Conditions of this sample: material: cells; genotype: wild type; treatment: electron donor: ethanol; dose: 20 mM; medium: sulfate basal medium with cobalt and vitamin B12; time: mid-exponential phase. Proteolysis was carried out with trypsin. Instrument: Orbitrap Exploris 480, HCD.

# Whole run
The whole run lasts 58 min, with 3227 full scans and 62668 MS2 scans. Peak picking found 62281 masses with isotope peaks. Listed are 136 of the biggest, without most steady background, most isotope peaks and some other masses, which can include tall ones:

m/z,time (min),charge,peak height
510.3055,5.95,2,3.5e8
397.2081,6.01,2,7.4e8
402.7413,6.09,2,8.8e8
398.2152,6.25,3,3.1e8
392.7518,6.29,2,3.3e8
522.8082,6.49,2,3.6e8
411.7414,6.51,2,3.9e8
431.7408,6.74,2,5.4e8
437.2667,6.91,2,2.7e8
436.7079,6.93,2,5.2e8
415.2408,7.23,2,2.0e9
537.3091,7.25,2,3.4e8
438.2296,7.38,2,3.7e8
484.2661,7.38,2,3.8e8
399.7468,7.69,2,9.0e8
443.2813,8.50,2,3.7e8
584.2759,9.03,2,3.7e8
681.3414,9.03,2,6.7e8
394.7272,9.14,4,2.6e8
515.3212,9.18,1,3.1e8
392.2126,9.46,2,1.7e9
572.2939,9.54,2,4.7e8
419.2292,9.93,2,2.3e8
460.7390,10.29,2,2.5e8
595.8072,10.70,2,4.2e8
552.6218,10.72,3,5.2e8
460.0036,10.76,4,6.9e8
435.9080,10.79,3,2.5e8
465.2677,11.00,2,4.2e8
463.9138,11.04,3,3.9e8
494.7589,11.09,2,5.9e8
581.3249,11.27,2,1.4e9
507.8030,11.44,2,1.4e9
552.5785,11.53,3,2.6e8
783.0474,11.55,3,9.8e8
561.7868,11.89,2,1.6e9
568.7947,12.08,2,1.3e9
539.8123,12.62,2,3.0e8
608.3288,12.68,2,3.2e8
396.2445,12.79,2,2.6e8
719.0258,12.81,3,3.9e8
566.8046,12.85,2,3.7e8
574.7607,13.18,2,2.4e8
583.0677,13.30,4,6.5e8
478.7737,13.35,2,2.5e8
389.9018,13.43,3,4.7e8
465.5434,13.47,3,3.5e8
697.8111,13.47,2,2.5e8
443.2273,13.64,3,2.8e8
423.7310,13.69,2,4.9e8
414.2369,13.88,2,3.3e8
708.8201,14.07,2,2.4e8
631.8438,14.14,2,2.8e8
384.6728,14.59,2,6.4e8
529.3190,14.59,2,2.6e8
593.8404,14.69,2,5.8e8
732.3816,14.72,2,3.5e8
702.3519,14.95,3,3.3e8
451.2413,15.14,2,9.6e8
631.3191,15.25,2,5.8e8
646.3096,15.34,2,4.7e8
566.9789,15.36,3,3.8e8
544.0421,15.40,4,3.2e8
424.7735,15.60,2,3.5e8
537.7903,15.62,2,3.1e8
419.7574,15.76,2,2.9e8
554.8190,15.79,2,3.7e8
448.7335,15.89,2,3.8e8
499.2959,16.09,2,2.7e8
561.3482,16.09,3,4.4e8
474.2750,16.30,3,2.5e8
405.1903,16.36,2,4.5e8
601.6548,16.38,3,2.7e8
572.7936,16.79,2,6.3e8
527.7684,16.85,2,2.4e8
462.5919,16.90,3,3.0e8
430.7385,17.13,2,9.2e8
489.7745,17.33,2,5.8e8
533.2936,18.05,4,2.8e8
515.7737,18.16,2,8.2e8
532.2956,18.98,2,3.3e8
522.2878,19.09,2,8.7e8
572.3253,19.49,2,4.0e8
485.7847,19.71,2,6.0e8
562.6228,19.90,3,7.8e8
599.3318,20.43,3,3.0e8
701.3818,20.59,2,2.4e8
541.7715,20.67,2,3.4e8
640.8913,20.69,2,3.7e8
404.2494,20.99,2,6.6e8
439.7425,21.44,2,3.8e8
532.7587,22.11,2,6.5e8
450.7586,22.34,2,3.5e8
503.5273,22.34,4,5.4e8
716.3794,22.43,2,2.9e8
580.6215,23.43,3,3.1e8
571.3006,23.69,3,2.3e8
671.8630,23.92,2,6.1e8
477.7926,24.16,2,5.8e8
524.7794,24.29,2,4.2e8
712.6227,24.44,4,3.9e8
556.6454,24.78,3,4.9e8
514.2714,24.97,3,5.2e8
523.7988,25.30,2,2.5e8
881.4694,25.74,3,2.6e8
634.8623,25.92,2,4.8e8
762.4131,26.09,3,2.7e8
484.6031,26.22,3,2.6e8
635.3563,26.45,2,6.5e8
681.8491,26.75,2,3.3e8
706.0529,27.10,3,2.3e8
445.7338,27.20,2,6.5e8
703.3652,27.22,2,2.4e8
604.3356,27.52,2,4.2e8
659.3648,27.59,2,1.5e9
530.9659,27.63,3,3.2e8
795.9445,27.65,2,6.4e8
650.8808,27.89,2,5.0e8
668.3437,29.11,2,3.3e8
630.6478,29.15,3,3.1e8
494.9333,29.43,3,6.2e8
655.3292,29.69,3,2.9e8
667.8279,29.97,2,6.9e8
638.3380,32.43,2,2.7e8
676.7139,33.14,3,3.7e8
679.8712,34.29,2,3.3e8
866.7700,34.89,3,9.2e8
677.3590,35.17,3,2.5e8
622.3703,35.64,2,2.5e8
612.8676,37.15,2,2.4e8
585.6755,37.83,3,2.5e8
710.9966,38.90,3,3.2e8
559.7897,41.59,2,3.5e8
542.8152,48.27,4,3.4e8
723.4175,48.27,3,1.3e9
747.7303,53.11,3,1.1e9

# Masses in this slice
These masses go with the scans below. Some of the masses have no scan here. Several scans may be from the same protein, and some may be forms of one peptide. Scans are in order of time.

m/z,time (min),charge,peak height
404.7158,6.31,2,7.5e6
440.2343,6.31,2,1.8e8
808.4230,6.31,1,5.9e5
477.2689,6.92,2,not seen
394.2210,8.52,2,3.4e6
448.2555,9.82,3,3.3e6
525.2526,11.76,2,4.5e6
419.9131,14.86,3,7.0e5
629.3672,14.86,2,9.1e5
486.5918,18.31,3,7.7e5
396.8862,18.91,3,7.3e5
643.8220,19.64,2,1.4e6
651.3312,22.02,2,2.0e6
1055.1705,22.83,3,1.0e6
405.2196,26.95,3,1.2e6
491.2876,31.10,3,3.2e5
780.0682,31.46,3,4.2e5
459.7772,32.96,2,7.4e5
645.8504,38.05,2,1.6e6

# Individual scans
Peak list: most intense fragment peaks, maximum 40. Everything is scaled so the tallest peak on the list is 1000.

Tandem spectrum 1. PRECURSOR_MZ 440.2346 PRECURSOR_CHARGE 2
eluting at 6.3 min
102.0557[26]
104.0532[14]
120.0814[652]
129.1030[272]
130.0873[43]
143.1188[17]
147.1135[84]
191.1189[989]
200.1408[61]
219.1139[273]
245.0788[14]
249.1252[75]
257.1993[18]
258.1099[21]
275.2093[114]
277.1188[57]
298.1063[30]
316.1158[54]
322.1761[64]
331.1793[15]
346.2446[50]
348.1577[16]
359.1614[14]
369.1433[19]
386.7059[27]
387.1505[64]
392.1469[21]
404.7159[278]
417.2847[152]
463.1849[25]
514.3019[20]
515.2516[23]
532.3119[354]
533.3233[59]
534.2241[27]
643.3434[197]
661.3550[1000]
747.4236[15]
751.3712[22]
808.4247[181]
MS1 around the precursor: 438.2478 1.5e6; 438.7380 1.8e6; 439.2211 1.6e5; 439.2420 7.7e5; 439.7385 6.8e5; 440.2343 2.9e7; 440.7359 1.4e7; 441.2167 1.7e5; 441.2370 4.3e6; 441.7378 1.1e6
Marked peaks: [(102.0557, "E immonium"), (120.0814, "F immonium"), (129.1030, "y1-H2O"), (130.0873, "y1-NH3"), (147.1135, "y1"), (191.1189, "a2"), (200.1408, "int(AK)"), (219.1139, "b2"), (245.0788, "int(ED)"), (249.1252, "int(FE-CO)"), (257.1993, "y2-H2O"), (258.1099, "int(DAA)"), (275.2093, "y2"), (277.1188, "int(FE)"), (298.1063, "int(EDA-H2O)"), (316.1158, "int(EDA)"), (322.1761, "y6-H2O^2"), (331.1793, "y6^2"), (346.2446, "y3"), (348.1577, "b3"), (387.1505, "int(EDAA)"), (392.1469, "int(FED)"), (404.7159, "y7^2"), (417.2847, "y4"), (463.1849, "b4"), (514.3019, "y5-H2O"), (532.3119, "y5"), (534.2241, "b5"), (643.3434, "y6-H2O"), (661.3550, "y6"), (808.4247, "y7")]
Proposed sequence: AFEDAAKK
How sure: 0.99
Could also be: none

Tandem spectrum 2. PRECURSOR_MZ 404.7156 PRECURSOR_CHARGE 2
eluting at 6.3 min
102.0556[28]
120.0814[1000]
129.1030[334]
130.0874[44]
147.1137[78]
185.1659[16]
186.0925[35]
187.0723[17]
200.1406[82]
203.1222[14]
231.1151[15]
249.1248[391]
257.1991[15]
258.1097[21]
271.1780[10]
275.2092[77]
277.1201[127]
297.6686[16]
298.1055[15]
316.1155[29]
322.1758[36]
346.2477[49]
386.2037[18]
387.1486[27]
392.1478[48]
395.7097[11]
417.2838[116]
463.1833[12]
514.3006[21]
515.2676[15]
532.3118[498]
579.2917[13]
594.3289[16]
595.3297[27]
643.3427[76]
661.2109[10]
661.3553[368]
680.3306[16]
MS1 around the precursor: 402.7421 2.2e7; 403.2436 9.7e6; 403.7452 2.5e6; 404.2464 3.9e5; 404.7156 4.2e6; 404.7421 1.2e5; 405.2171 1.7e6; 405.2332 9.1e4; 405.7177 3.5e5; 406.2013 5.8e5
Compared with scan 1, this peptide measures about 71.04 Da lighter. The two peak together, so the shorter may have broken off the longer in the ion source. Recurring here: that scan's y1, y2, y3, y4, y5 and y6. Moved by the same mass: scan 1's b3 to 277.1201 (b2 here), b4 to 392.1478 (b3 here), b5 to 463.1833 (b4 here).
Marked peaks: [(102.0556, "E immonium"), (120.0814, "F immonium"), (129.1030, "y1-H2O"), (130.0874, "y1-NH3"), (147.1137, "y1"), (187.0723, "int(DA)"), (200.1406, "int(AK)"), (249.1248, "a2"), (257.1991, "y2-H2O"), (258.1097, "int(DAA)"), (271.1780, "int(AAK)"), (275.2092, "y2"), (277.1201, "b2"), (298.1055, "int(EDA-H2O)"), (316.1155, "int(EDA)"), (322.1758, "y6-H2O^2"), (346.2477, "y3"), (386.2037, "int(DAAK)"), (392.1478, "b3"), (395.7097, "prec-H2O^2"), (417.2838, "y4"), (463.1833, "b4"), (514.3006, "y5-H2O"), (532.3118, "y5"), (643.3427, "y6-H2O"), (661.3553, "y6")]
Proposed sequence: FEDAAKK
How sure: 0.99
Could also be: none

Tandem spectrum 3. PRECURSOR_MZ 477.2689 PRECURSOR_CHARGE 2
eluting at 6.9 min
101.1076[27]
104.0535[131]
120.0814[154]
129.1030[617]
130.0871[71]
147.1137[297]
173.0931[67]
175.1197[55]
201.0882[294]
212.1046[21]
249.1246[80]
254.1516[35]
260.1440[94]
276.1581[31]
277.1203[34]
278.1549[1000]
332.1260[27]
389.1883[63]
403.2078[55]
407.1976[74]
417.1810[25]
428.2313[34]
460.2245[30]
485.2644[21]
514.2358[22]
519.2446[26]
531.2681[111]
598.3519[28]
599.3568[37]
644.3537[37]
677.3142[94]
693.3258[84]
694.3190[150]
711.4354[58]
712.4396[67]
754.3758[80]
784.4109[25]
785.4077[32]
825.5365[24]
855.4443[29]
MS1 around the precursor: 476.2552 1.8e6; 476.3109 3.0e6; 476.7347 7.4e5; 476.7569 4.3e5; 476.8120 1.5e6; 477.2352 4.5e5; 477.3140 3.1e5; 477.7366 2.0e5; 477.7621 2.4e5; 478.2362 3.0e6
Marked peaks: none made
Proposed sequence: unassigned

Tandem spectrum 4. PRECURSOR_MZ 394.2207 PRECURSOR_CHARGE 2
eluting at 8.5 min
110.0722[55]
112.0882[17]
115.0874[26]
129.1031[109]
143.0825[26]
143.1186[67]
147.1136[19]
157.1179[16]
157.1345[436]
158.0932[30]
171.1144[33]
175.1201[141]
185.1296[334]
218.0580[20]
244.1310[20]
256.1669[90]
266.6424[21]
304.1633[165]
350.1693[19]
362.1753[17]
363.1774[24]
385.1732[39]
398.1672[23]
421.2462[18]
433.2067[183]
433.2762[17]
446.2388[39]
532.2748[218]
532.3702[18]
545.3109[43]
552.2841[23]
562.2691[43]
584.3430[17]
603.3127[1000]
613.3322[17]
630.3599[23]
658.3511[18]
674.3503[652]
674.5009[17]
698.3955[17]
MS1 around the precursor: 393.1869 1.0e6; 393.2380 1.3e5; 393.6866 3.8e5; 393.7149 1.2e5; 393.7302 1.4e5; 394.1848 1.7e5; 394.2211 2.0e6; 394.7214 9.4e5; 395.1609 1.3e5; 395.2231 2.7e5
Marked peaks: [(112.0882, "R-NH3 immonium"), (115.0874, "int(AA-CO)"), (143.0825, "int(AA)"), (143.1186, "int(AV-CO)"), (157.1345, "a2"), (158.0932, "y1-NH3"), (171.1144, "int(AV)"), (175.1201, "y1"), (185.1296, "b2"), (256.1669, "b3"), (266.6424, "y4^2"), (304.1633, "y2"), (433.2067, "y3"), (532.2748, "y4"), (603.3127, "y5"), (674.3503, "y6")]
Proposed sequence: LAAVEER
How sure: 0.99
Could also be: none

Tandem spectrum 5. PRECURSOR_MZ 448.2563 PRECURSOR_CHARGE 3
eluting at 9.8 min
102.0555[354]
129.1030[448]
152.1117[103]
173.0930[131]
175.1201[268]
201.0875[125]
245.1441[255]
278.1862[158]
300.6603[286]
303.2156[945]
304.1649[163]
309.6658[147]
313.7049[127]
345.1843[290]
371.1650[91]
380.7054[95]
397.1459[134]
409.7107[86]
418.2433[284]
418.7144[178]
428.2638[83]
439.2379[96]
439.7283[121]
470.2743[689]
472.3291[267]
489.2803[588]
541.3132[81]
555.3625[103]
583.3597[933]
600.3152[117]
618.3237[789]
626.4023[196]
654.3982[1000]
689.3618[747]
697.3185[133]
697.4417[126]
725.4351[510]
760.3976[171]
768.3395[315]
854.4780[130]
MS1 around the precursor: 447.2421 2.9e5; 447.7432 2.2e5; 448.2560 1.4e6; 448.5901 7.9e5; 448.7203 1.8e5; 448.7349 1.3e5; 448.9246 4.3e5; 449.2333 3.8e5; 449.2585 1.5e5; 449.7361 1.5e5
Marked peaks: [(102.0555, "E immonium"), (152.1117, "y2^2"), (173.0930, "int(AE-CO)"), (175.1201, "y1"), (201.0875, "int(AE)"), (245.1441, "y4^2"), (300.6603, "y5-H2O^2"), (303.2156, "y2"), (309.6658, "y5^2"), (345.1843, "y6^2"), (380.7054, "y7^2"), (418.2433, "y3"), (470.2743, "b4"), (489.2803, "y4"), (555.3625, "a5"), (583.3597, "b5"), (600.3152, "y5-H2O"), (618.3237, "y5"), (626.4023, "a6"), (654.3982, "b6"), (689.3618, "y6"), (697.4417, "a7"), (725.4351, "b7"), (760.3976, "y7"), (854.4780, "b8")]
Proposed sequence: LRAELAAEADKR
How sure: 0.99
Could also be: none

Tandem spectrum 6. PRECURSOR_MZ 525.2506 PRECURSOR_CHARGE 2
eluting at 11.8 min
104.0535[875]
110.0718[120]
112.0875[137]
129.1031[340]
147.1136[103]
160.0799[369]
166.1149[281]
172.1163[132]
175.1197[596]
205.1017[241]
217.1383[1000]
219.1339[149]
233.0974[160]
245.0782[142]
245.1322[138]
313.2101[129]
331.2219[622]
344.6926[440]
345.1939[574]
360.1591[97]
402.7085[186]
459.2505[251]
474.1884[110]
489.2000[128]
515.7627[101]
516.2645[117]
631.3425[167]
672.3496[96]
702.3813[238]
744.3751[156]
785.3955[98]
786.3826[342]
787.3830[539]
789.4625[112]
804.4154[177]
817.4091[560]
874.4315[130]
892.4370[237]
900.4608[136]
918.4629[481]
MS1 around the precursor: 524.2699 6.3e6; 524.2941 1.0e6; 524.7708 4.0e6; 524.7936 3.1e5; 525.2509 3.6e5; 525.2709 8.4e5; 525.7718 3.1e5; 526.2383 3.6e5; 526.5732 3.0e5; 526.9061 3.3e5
Marked peaks: [(104.0535, "M immonium"), (129.1031, "y1-H2O"), (147.1136, "y1"), (205.1017, "a2"), (233.0974, "b2"), (631.3425, "y6"), (702.3813, "y7"), (817.4091, "y8"), (918.4629, "y9")]
Proposed sequence: MTDADALGQK
How sure: 0.90
Could also be: none

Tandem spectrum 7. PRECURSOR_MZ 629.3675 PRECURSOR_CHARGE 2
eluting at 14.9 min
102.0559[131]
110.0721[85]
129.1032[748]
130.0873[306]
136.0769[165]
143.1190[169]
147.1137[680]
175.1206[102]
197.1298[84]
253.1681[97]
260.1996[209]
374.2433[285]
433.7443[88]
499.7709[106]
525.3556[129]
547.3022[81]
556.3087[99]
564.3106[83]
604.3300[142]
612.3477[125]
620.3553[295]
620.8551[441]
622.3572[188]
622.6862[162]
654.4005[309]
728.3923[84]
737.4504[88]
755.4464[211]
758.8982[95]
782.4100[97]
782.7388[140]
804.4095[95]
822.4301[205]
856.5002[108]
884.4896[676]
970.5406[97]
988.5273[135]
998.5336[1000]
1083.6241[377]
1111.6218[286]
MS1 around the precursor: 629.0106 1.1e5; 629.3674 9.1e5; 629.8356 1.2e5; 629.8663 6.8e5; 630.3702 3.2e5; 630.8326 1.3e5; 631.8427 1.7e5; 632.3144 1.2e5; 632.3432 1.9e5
Marked peaks: [(102.0559, "E immonium"), (129.1032, "y1-H2O"), (130.0873, "y1-NH3"), (147.1137, "y1"), (253.1681, "b2-NH3"), (260.1996, "y2"), (374.2433, "y3"), (433.7443, "b8-H2O^2"), (499.7709, "b9^2"), (525.3556, "b5"), (547.3022, "b10-H2O^2"), (556.3087, "b10^2"), (564.3106, "y10-NH3^2"), (604.3300, "y5"), (620.3553, "prec-H2O^2"), (620.8551, "prec-NH3^2"), (654.4005, "b6"), (755.4464, "b7"), (804.4095, "y7"), (856.5002, "a8"), (884.4896, "b8"), (970.5406, "y9-H2O"), (988.5273, "y9"), (998.5336, "b9"), (1083.6241, "a10"), (1111.6218, "b10")]
Proposed sequence: LRALAETENLK
How sure: 0.99
Could also be: none

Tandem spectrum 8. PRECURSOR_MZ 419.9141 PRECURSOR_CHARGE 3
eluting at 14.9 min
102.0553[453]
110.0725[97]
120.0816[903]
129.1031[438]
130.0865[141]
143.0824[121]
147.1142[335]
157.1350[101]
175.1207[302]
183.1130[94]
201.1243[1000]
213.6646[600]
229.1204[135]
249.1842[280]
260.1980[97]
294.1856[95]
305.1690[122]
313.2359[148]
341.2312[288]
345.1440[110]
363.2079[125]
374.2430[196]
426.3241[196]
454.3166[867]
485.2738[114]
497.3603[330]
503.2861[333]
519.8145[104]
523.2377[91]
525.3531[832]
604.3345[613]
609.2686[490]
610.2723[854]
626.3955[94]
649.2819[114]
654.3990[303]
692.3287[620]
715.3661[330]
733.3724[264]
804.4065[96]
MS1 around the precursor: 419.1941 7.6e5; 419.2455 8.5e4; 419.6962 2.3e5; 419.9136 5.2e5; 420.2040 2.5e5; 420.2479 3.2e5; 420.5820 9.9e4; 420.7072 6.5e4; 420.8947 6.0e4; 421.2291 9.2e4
The same neutral mass as scan 7, in a different charge state and at about the same time. The peaks in common include that scan's b5, b6, y1, y2, y3, y5 and y7.
Marked peaks: [(102.0553, "E immonium"), (129.1031, "y1-H2O"), (130.0865, "y1-NH3"), (147.1142, "y1"), (260.1980, "y2"), (313.2359, "a3"), (341.2312, "b3"), (345.1440, "int(TEN)"), (374.2430, "y3"), (426.3241, "a4"), (454.3166, "b4"), (485.2738, "y4-H2O"), (497.3603, "a5"), (503.2861, "y4"), (525.3531, "b5"), (604.3345, "y5"), (654.3990, "b6"), (715.3661, "y6-H2O"), (733.3724, "y6"), (804.4065, "y7")]
Proposed sequence: LRALAETENLK
How sure: 0.99
Could also be: none

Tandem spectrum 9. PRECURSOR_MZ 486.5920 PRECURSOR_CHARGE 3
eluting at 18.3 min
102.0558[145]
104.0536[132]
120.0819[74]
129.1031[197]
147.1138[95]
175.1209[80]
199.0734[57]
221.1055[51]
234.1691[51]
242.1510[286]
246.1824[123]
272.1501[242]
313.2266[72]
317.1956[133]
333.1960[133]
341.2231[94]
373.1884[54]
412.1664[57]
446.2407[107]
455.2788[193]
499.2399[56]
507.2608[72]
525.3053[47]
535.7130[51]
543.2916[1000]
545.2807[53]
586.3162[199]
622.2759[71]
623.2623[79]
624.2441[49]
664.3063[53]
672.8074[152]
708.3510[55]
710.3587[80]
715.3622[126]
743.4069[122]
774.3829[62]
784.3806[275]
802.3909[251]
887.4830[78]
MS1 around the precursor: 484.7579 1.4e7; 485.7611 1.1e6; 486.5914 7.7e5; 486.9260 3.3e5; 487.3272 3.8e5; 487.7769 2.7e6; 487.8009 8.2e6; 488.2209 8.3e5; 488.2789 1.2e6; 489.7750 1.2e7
Marked peaks: [(102.0558, "E immonium"), (104.0536, "M immonium"), (175.1209, "y1"), (272.1501, "y5^2"), (317.1956, "y3"), (446.2407, "y4"), (455.2788, "b4"), (543.2916, "y5"), (586.3162, "b5"), (715.3622, "b6"), (743.4069, "y7"), (784.3806, "b7-H2O"), (802.3909, "b7")]
Proposed sequence: RLANMESLPEAAR
How sure: 0.99
Could also be: none

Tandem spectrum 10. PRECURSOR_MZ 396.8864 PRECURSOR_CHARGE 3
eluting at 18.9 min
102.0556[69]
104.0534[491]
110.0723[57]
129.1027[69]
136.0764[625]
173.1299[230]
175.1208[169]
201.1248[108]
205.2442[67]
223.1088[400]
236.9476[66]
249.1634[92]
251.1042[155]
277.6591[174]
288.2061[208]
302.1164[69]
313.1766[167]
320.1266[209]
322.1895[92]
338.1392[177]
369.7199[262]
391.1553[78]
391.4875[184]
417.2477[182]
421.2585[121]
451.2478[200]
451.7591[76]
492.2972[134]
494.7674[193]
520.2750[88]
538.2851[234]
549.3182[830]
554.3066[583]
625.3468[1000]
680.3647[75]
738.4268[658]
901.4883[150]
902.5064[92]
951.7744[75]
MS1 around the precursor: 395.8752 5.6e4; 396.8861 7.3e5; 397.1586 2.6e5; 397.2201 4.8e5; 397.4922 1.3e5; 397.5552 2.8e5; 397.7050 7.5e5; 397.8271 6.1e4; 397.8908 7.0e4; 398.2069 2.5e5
Marked peaks: [(102.0556, "E immonium"), (110.0723, "H immonium"), (136.0764, "Y immonium"), (173.1299, "a2"), (175.1208, "y1"), (201.1248, "b2"), (223.1088, "int(SY-CO)"), (251.1042, "int(SY)"), (277.6591, "y4^2"), (288.2061, "y2"), (313.1766, "y5^2"), (320.1266, "int(SSY-H2O)"), (338.1392, "int(SSY)"), (369.7199, "y6^2"), (417.2477, "y3"), (451.2478, "y7^2"), (494.7674, "y8^2"), (538.2851, "y9^2"), (554.3066, "y4"), (625.3468, "y5"), (738.4268, "y6"), (901.4883, "y7")]
Proposed sequence: LSSYLAHELR
How sure: 0.99
Could also be: none
Probably co-isolated: GGMGAVFR/2 at m/z 397.70, with y2 322.1895, y3 421.2585, y4 492.2972, y5 549.3182, y6 680.3647

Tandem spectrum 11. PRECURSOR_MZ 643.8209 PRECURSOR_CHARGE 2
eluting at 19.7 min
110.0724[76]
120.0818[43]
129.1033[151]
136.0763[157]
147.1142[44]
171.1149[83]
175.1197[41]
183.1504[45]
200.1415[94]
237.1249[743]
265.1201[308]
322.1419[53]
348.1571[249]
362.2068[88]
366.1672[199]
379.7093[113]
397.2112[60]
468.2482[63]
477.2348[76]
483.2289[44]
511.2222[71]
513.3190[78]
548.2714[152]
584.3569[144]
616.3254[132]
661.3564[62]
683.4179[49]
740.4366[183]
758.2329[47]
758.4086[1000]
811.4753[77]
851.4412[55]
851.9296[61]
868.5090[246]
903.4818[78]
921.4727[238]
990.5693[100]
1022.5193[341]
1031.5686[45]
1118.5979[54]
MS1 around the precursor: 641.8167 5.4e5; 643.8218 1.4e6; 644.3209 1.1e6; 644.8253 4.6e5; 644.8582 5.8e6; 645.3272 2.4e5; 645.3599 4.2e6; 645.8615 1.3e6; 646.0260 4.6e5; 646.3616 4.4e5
Marked peaks: [(129.1033, "y1-H2O"), (136.0763, "Y immonium"), (147.1142, "y1"), (237.1249, "a2"), (265.1201, "b2"), (348.1571, "b3-H2O"), (362.2068, "y4"), (366.1672, "b3"), (379.7093, "y8^2"), (397.2112, "int(PIAD)"), (468.2482, "int(PIADA)"), (477.2348, "y5"), (511.2222, "b4-H2O"), (548.2714, "y6"), (661.3564, "y7"), (758.4086, "y8"), (921.4727, "y9"), (1022.5193, "y10")]
Proposed sequence: TYTYPIADASGK
How sure: 0.99
Could also be: none

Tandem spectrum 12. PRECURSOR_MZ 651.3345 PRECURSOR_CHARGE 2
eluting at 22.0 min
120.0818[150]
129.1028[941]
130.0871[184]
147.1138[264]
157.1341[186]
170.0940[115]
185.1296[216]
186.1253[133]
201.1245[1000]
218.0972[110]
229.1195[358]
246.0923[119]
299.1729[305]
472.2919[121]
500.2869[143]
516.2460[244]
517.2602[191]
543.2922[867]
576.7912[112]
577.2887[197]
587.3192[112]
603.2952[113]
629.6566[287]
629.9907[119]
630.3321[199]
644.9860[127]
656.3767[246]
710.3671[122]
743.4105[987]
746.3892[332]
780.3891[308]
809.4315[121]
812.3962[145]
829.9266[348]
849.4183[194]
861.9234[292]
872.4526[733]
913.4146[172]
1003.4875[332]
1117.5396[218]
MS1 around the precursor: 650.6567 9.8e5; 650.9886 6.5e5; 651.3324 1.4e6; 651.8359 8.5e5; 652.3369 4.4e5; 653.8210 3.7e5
Relative to scan 9, this peptide measures about 156.10 Da lighter. The peaks in common include scan 9's y5 and y7. Moved by the same mass: scan 9's b4 to 299.1729 (b3 here).
Marked peaks: [(157.1341, "a2"), (185.1296, "b2"), (299.1729, "b3"), (543.2922, "y5"), (656.3767, "y6"), (743.4105, "y7"), (872.4526, "y8"), (1003.4875, "y9"), (1117.5396, "y10")]
Proposed sequence: LANMESLPEAAR
How sure: 0.99
Could also be: none

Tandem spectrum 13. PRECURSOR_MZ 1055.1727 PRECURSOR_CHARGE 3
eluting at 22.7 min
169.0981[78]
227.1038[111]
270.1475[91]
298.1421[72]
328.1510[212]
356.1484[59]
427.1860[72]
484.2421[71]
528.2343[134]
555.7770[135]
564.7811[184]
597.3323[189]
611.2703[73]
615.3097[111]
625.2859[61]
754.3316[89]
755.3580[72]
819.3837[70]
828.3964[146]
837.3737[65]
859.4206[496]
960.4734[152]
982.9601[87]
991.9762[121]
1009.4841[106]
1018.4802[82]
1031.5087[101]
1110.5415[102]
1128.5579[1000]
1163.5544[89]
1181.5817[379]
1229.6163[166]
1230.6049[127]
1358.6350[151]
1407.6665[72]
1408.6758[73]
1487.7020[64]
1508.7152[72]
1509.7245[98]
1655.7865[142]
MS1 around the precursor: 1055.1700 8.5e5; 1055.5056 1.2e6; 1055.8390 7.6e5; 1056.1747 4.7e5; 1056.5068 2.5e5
Marked peaks: [(169.0981, "int(AP)"), (227.1038, "b2"), (270.1475, "int(TAP)"), (298.1421, "int(APE)"), (328.1510, "a3"), (356.1484, "b3"), (427.1860, "int(PAEE)"), (484.2421, "b4"), (528.2343, "int(PAEET)"), (555.7770, "b10^2"), (564.7811, "y10^2"), (597.3323, "b5"), (611.2703, "int(PATPED)"), (615.3097, "y11^2"), (625.2859, "int(PETPAE)"), (819.3837, "y15-H2O^2"), (828.3964, "y15^2"), (859.4206, "y7"), (960.4734, "y8"), (982.9601, "y18-H2O^2"), (991.9762, "y18^2"), (1009.4841, "b9"), (1018.4802, "b19^2"), (1031.5087, "y9"), (1110.5415, "b10"), (1128.5579, "y10"), (1163.5544, "b11-H2O"), (1181.5817, "b11"), (1229.6163, "y11"), (1358.6350, "y12"), (1407.6665, "b13"), (1408.6758, "b13 13C"), (1487.7020, "y13"), (1508.7152, "b14"), (1509.7245, "b14 13C"), (1655.7865, "y15")]
Proposed sequence: PEEKLPDAETAPETPAEETPATPEDTIER
How sure: 0.99
Could also be: none

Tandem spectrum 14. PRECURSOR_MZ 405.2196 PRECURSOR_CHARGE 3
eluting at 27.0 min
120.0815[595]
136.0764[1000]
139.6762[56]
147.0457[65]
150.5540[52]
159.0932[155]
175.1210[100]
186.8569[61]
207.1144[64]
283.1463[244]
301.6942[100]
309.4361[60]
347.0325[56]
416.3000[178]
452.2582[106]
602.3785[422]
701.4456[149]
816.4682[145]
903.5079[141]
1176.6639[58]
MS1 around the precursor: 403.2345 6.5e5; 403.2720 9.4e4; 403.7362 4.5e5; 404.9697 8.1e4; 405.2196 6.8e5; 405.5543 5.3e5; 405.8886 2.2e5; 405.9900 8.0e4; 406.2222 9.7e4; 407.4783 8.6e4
Marked peaks: [(120.0815, "F immonium"), (136.0764, "Y immonium"), (159.0932, "W immonium"), (175.1210, "y1"), (283.1463, "a2"), (301.6942, "y4^2"), (416.3000, "y3"), (452.2582, "y7^2"), (602.3785, "y4"), (701.4456, "y5"), (816.4682, "y6"), (903.5079, "y7")]
Proposed sequence: YFSDVWLKR
How sure: 0.99
Could also be: none

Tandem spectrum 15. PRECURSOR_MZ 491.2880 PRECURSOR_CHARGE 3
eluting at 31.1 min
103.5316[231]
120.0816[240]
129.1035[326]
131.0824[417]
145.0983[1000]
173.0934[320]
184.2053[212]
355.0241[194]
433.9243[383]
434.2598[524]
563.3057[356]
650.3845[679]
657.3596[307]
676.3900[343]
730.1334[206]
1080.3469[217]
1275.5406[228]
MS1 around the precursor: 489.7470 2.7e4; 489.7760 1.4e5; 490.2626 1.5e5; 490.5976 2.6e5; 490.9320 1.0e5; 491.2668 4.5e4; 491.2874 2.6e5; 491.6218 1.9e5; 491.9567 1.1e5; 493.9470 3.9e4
Marked peaks: [(129.1035, "y1-H2O"), (145.0983, "a2"), (173.0934, "b2"), (433.9243, "y12^3"), (434.2598, "y12^3 13C"), (563.3057, "y5"), (650.3845, "y12^2"), (676.3900, "y6")]
Proposed sequence: TAPDLGKIITDSIK
How sure: 0.60
Could also be: none

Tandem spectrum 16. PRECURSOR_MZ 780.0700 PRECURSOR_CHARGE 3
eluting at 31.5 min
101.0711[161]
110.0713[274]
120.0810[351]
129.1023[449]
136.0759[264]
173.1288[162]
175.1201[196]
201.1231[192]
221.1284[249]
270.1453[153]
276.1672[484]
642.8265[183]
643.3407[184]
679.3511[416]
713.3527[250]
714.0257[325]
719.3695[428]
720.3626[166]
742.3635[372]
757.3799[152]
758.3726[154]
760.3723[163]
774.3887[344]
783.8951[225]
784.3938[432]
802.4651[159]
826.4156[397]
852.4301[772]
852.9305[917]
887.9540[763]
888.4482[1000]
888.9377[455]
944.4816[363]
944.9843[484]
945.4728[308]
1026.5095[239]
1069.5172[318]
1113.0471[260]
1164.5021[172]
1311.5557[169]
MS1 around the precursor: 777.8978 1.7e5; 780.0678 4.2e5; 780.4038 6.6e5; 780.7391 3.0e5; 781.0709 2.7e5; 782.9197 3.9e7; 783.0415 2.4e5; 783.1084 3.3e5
Compared with scan 10, the neutral mass is about 1149.55 Da heavier. The peaks in common include scan 10's b2 and y1. Moved by the same mass, divided by the ion's charge: scan 10's y4^2 to 852.4301 (y15^2 here), y5^2 to 887.9540 (y16^2 here), y6^2 to 944.4816 (y17^2 here), y9^2 to 1113.0471 (y20^2 here).
Marked peaks: [(110.0713, "H immonium"), (120.0810, "F immonium"), (136.0759, "Y immonium"), (173.1288, "a2"), (175.1201, "y1"), (201.1231, "b2"), (270.1453, "b3-H2O"), (642.8265, "b11^2"), (679.3511, "y7"), (713.3527, "y19^3"), (719.3695, "y13^2"), (742.3635, "y20^3"), (774.3887, "prec-NH3^3"), (783.8951, "y14^2"), (826.4156, "y8"), (852.4301, "y15^2"), (852.9305, "y15^2 13C"), (887.9540, "y16^2"), (888.4482, "y16^2 13C"), (944.4816, "y17^2"), (944.9843, "b17^2"), (1069.5172, "y19^2"), (1113.0471, "y20^2")]
Proposed sequence: LSSYLAHELRNPMFAASGFAR
How sure: 0.99
Could also be: none

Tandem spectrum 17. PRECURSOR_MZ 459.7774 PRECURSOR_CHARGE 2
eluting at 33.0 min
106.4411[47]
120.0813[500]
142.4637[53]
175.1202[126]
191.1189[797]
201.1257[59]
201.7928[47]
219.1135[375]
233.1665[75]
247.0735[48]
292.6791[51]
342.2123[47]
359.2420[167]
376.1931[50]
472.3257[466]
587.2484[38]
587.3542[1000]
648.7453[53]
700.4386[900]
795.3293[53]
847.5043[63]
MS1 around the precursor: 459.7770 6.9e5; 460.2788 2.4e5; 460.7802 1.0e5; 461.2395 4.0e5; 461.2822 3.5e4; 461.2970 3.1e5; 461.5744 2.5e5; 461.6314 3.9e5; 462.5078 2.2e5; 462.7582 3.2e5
Marked peaks: [(120.0813, "F immonium"), (175.1202, "y1"), (191.1189, "a2"), (219.1135, "b2"), (342.2123, "y3-NH3"), (359.2420, "y3"), (472.3257, "y4"), (587.3542, "y5"), (700.4386, "y6"), (847.5043, "y7")]
Proposed sequence: AFIDILAR
How sure: 0.99
Could also be: none

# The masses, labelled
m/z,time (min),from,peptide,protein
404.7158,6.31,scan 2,FEDAAKK,Probable membrane transporter protein (A0A4P6HGU7)
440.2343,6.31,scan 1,AFEDAAKK,Probable membrane transporter protein (A0A4P6HGU7)
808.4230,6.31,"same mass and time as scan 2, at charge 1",FEDAAKK,Probable membrane transporter protein (A0A4P6HGU7)
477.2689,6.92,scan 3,unknown,-
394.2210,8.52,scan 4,LAAVEER,Uncharacterized protein (A0A4P6HMA9)
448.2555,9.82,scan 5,LRAELAAEADKR,grpE
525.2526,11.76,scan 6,MTDADALGQK,Uncharacterized protein (A0A4P6HMA9)
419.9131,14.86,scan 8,LRALAETENLK,grpE
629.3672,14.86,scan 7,LRALAETENLK,grpE
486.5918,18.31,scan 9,RLANMESLPEAAR,histidine kinase (A0A4P6I3C4)
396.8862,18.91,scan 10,LSSYLAHELR,histidine kinase (A0A4P6I3C4)
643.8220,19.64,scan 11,TYTYPIADASGK,histidine kinase (A0A4P6I3C4)
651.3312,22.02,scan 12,LANMESLPEAAR,histidine kinase (A0A4P6I3C4)
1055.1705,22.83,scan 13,PEEKLPDAETAPETPAEETPATPEDTIER,grpE
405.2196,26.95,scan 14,YFSDVWLKR,Probable membrane transporter protein (A0A4P6HGU7)
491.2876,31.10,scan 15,TAPDLGKIITDSIK (uncertain),"Probable membrane transporter protein (A0A4P6HGU7), if the peptide is right"
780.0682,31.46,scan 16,LSSYLAHELRNPMFAASGFAR,histidine kinase (A0A4P6I3C4)
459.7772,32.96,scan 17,AFIDILAR,grpE
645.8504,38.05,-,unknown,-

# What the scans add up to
- Scans 1, 2 and 14: 3 peptides of Probable membrane transporter protein (C3Y92_03315, A0A4P6HGU7, Solidesulfovibrio carbinolicus). These scans cover residues 217-224 and 352-360 of its 386 residues. Scan 15 may belong here too.
- Scans 4 and 6: 2 peptides of Uncharacterized protein (C3Y92_14425, A0A4P6HMA9, Solidesulfovibrio carbinolicus). These scans cover residues 1-10 and 139-145 of its 165 residues.
- Scans 5, 7, 8, 13 and 17: 4 peptides of Protein GrpE (grpE, A0A4V0YQQ8, Solidesulfovibrio carbinolicus). These scans cover residues 3-54 and 109-116 of its 176 residues.
- Scans 9, 10, 11, 12 and 16: 5 peptides of histidine kinase (C3Y92_14565, A0A4P6I3C4, Solidesulfovibrio carbinolicus). These scans cover residues 242-253 and 286-319 of its 516 residues.